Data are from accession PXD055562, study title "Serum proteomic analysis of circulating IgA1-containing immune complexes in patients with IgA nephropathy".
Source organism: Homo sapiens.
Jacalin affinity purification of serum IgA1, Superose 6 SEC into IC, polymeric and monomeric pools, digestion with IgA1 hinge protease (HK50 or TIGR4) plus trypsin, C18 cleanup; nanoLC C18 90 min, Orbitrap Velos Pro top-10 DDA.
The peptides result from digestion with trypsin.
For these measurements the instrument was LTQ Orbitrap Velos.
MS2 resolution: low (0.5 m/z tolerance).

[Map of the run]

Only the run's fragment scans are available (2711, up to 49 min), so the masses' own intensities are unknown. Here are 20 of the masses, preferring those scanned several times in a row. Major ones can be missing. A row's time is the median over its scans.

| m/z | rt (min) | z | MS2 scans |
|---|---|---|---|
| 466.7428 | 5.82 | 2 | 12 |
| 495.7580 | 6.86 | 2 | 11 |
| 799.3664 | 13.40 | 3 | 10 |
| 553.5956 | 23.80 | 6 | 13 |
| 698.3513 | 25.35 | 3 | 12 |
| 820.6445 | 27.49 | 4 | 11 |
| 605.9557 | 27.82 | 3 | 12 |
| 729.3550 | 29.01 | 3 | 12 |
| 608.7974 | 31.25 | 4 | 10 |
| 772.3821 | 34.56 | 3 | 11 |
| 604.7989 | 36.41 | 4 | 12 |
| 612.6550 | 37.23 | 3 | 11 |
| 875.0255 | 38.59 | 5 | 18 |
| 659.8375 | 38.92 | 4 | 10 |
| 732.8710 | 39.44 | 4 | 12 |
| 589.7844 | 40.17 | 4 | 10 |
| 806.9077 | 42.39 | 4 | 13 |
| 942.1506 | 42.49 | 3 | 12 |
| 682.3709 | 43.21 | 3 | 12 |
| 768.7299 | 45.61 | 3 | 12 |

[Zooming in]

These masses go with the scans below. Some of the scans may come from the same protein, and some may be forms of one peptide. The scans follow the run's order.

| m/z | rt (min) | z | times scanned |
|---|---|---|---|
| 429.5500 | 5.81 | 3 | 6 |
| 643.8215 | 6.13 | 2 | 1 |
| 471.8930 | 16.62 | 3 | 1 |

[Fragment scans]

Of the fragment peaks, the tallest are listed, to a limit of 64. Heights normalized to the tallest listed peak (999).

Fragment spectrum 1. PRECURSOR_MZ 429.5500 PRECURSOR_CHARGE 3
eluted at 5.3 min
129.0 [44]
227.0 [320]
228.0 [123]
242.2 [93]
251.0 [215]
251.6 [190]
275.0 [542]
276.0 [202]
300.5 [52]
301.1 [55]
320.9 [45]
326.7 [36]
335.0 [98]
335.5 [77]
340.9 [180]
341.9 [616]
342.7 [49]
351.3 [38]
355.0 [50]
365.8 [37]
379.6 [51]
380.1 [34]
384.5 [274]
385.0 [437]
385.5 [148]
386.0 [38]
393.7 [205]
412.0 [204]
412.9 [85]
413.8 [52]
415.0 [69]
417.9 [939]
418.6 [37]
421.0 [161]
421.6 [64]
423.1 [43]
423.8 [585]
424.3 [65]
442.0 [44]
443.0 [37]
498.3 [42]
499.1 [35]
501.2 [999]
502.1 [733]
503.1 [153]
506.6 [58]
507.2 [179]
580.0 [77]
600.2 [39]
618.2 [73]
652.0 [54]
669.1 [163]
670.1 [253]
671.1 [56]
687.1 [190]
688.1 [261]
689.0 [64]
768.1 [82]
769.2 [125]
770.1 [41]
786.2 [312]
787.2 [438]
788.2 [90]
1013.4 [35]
Peak annotations:
- y(2) +KK, 275.0
- y(9)++, 580.0
- b(3) +KEY, 421.0
- b(5)++ +M(ox)D, 341.9
- b(8)++ +SLE, 507.2
- p-H2O+++, 423.8
Match: KEYM(ox)DSLEKK 0.35
Protein: Cyclic AMP-responsive element-binding protein 3-like protein 2 (CREB3L2, Q70SY1), if the peptide is right

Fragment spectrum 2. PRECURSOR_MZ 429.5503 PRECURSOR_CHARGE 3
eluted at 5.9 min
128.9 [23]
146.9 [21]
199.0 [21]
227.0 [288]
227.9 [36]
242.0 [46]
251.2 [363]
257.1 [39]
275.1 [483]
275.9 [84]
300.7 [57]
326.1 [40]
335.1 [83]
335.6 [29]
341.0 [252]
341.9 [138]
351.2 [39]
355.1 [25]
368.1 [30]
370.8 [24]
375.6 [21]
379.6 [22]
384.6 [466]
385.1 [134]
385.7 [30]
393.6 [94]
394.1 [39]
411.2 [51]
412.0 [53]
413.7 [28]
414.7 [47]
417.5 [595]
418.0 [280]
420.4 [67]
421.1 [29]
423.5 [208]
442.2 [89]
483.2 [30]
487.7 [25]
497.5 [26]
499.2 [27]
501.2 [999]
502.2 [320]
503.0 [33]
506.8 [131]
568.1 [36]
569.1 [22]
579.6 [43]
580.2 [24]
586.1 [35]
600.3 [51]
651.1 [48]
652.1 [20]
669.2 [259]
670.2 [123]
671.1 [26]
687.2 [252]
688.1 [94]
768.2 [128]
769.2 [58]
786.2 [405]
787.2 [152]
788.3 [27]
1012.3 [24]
Peak annotations:
- y(2) +KK, 275.1
- b(3) +KEY, 421.1
- b(4) +M(ox), 568.1
- b(7)++ +DSL, 442.2
- b(8) +E, 1012.3
- b(8)++, 506.8
Match: KEYM(ox)DSLEKK 0.75
Protein: Cyclic AMP-responsive element-binding protein 3-like protein 2 (CREB3L2, Q70SY1), if the peptide is right

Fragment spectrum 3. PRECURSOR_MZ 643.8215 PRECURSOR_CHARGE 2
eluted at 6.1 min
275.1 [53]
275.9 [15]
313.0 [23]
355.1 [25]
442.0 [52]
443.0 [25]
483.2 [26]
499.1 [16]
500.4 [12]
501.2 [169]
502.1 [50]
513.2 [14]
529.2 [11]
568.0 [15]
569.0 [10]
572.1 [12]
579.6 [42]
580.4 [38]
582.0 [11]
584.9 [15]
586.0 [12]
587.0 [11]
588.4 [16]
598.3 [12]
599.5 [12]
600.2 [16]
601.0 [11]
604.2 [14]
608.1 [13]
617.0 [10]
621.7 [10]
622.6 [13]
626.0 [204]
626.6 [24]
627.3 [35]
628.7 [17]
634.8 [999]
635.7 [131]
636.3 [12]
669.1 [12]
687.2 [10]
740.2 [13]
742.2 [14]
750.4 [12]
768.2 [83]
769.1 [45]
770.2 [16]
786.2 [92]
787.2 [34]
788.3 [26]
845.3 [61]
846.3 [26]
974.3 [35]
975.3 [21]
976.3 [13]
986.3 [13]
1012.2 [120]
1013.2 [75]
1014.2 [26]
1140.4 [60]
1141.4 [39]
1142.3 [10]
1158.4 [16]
Peak annotations:
- y(2) +KK, 275.1
- y(9)++, 579.6
- b(8), 1012.2
- p-H2O++, 634.8
- b(8) 13C, 1013.2
Match: KEYM(ox)DSLEKK 0.50
Protein: Cyclic AMP-responsive element-binding protein 3-like protein 2 (CREB3L2, Q70SY1), if the peptide is right

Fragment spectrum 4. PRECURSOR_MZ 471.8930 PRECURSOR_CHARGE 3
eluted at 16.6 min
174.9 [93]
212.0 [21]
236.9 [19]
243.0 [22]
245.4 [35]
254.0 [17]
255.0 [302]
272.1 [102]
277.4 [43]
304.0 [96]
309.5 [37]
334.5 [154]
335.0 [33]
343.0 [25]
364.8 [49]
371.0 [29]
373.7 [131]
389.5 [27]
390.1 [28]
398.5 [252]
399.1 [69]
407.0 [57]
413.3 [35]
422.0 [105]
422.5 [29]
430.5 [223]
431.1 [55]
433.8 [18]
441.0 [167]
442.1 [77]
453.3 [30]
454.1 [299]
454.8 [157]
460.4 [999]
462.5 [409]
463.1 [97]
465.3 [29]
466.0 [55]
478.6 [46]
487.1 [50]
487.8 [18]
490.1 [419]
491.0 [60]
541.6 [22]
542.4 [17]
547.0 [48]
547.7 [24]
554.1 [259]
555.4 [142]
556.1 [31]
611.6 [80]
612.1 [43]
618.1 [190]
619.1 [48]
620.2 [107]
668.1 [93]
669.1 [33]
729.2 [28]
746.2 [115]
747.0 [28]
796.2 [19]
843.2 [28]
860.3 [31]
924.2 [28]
Peak annotations:
- y(1) +R, 174.9
- y(5), 618.1
- y(5)++, 309.5
- y(7) +EI, 860.3
- y(7)++, 430.5
- b(2) +(ac)-M(ox)N, 304.0
- b(4) +YS, 554.1
- b(6) +EI, 796.2
- b(6)++, 398.5
- b(7)++ +E, 463.1
- b(10)++ +SKV, 620.2
- b(7)-H2O++, 454.1
- y(5) 13C, 619.1
Match: (ac)-M(ox)NYSEIESKVR 0.85
Protein: Clathrin interactor 1 (CLINT1, Q14677)

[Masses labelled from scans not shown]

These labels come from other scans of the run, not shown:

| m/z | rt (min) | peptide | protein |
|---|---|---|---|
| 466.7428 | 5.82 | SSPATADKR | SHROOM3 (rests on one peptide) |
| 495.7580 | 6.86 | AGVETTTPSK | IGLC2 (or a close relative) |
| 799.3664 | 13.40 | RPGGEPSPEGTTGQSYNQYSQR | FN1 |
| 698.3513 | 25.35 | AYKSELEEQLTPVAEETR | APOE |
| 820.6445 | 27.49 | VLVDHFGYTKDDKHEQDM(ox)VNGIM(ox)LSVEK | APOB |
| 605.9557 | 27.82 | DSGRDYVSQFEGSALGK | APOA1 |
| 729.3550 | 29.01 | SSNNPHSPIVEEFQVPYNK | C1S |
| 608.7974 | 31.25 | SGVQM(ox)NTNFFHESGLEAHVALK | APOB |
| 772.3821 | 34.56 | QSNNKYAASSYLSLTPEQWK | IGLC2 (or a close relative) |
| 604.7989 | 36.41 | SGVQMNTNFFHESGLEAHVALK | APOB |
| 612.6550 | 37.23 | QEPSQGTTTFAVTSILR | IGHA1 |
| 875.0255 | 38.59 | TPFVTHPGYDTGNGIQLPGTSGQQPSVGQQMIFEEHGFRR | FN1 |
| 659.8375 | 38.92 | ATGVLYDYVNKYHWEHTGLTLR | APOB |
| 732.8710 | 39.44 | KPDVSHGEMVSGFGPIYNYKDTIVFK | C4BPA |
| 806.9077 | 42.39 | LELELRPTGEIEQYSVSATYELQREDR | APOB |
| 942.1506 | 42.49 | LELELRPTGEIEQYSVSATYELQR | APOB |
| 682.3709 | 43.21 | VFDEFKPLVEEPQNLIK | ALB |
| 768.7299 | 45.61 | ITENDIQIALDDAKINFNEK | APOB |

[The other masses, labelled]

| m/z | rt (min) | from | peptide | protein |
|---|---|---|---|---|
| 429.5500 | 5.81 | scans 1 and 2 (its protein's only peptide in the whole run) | KEYM(ox)DSLEKK (uncertain) | CREB3L2, if the peptide is right (rests on one peptide) |
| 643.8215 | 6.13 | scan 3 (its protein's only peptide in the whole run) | KEYM(ox)DSLEKK (uncertain) | CREB3L2, if the peptide is right (rests on one peptide) |
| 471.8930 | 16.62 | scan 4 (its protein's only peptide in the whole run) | (ac)-M(ox)NYSEIESKVR | CLINT1 (rests on one peptide) |
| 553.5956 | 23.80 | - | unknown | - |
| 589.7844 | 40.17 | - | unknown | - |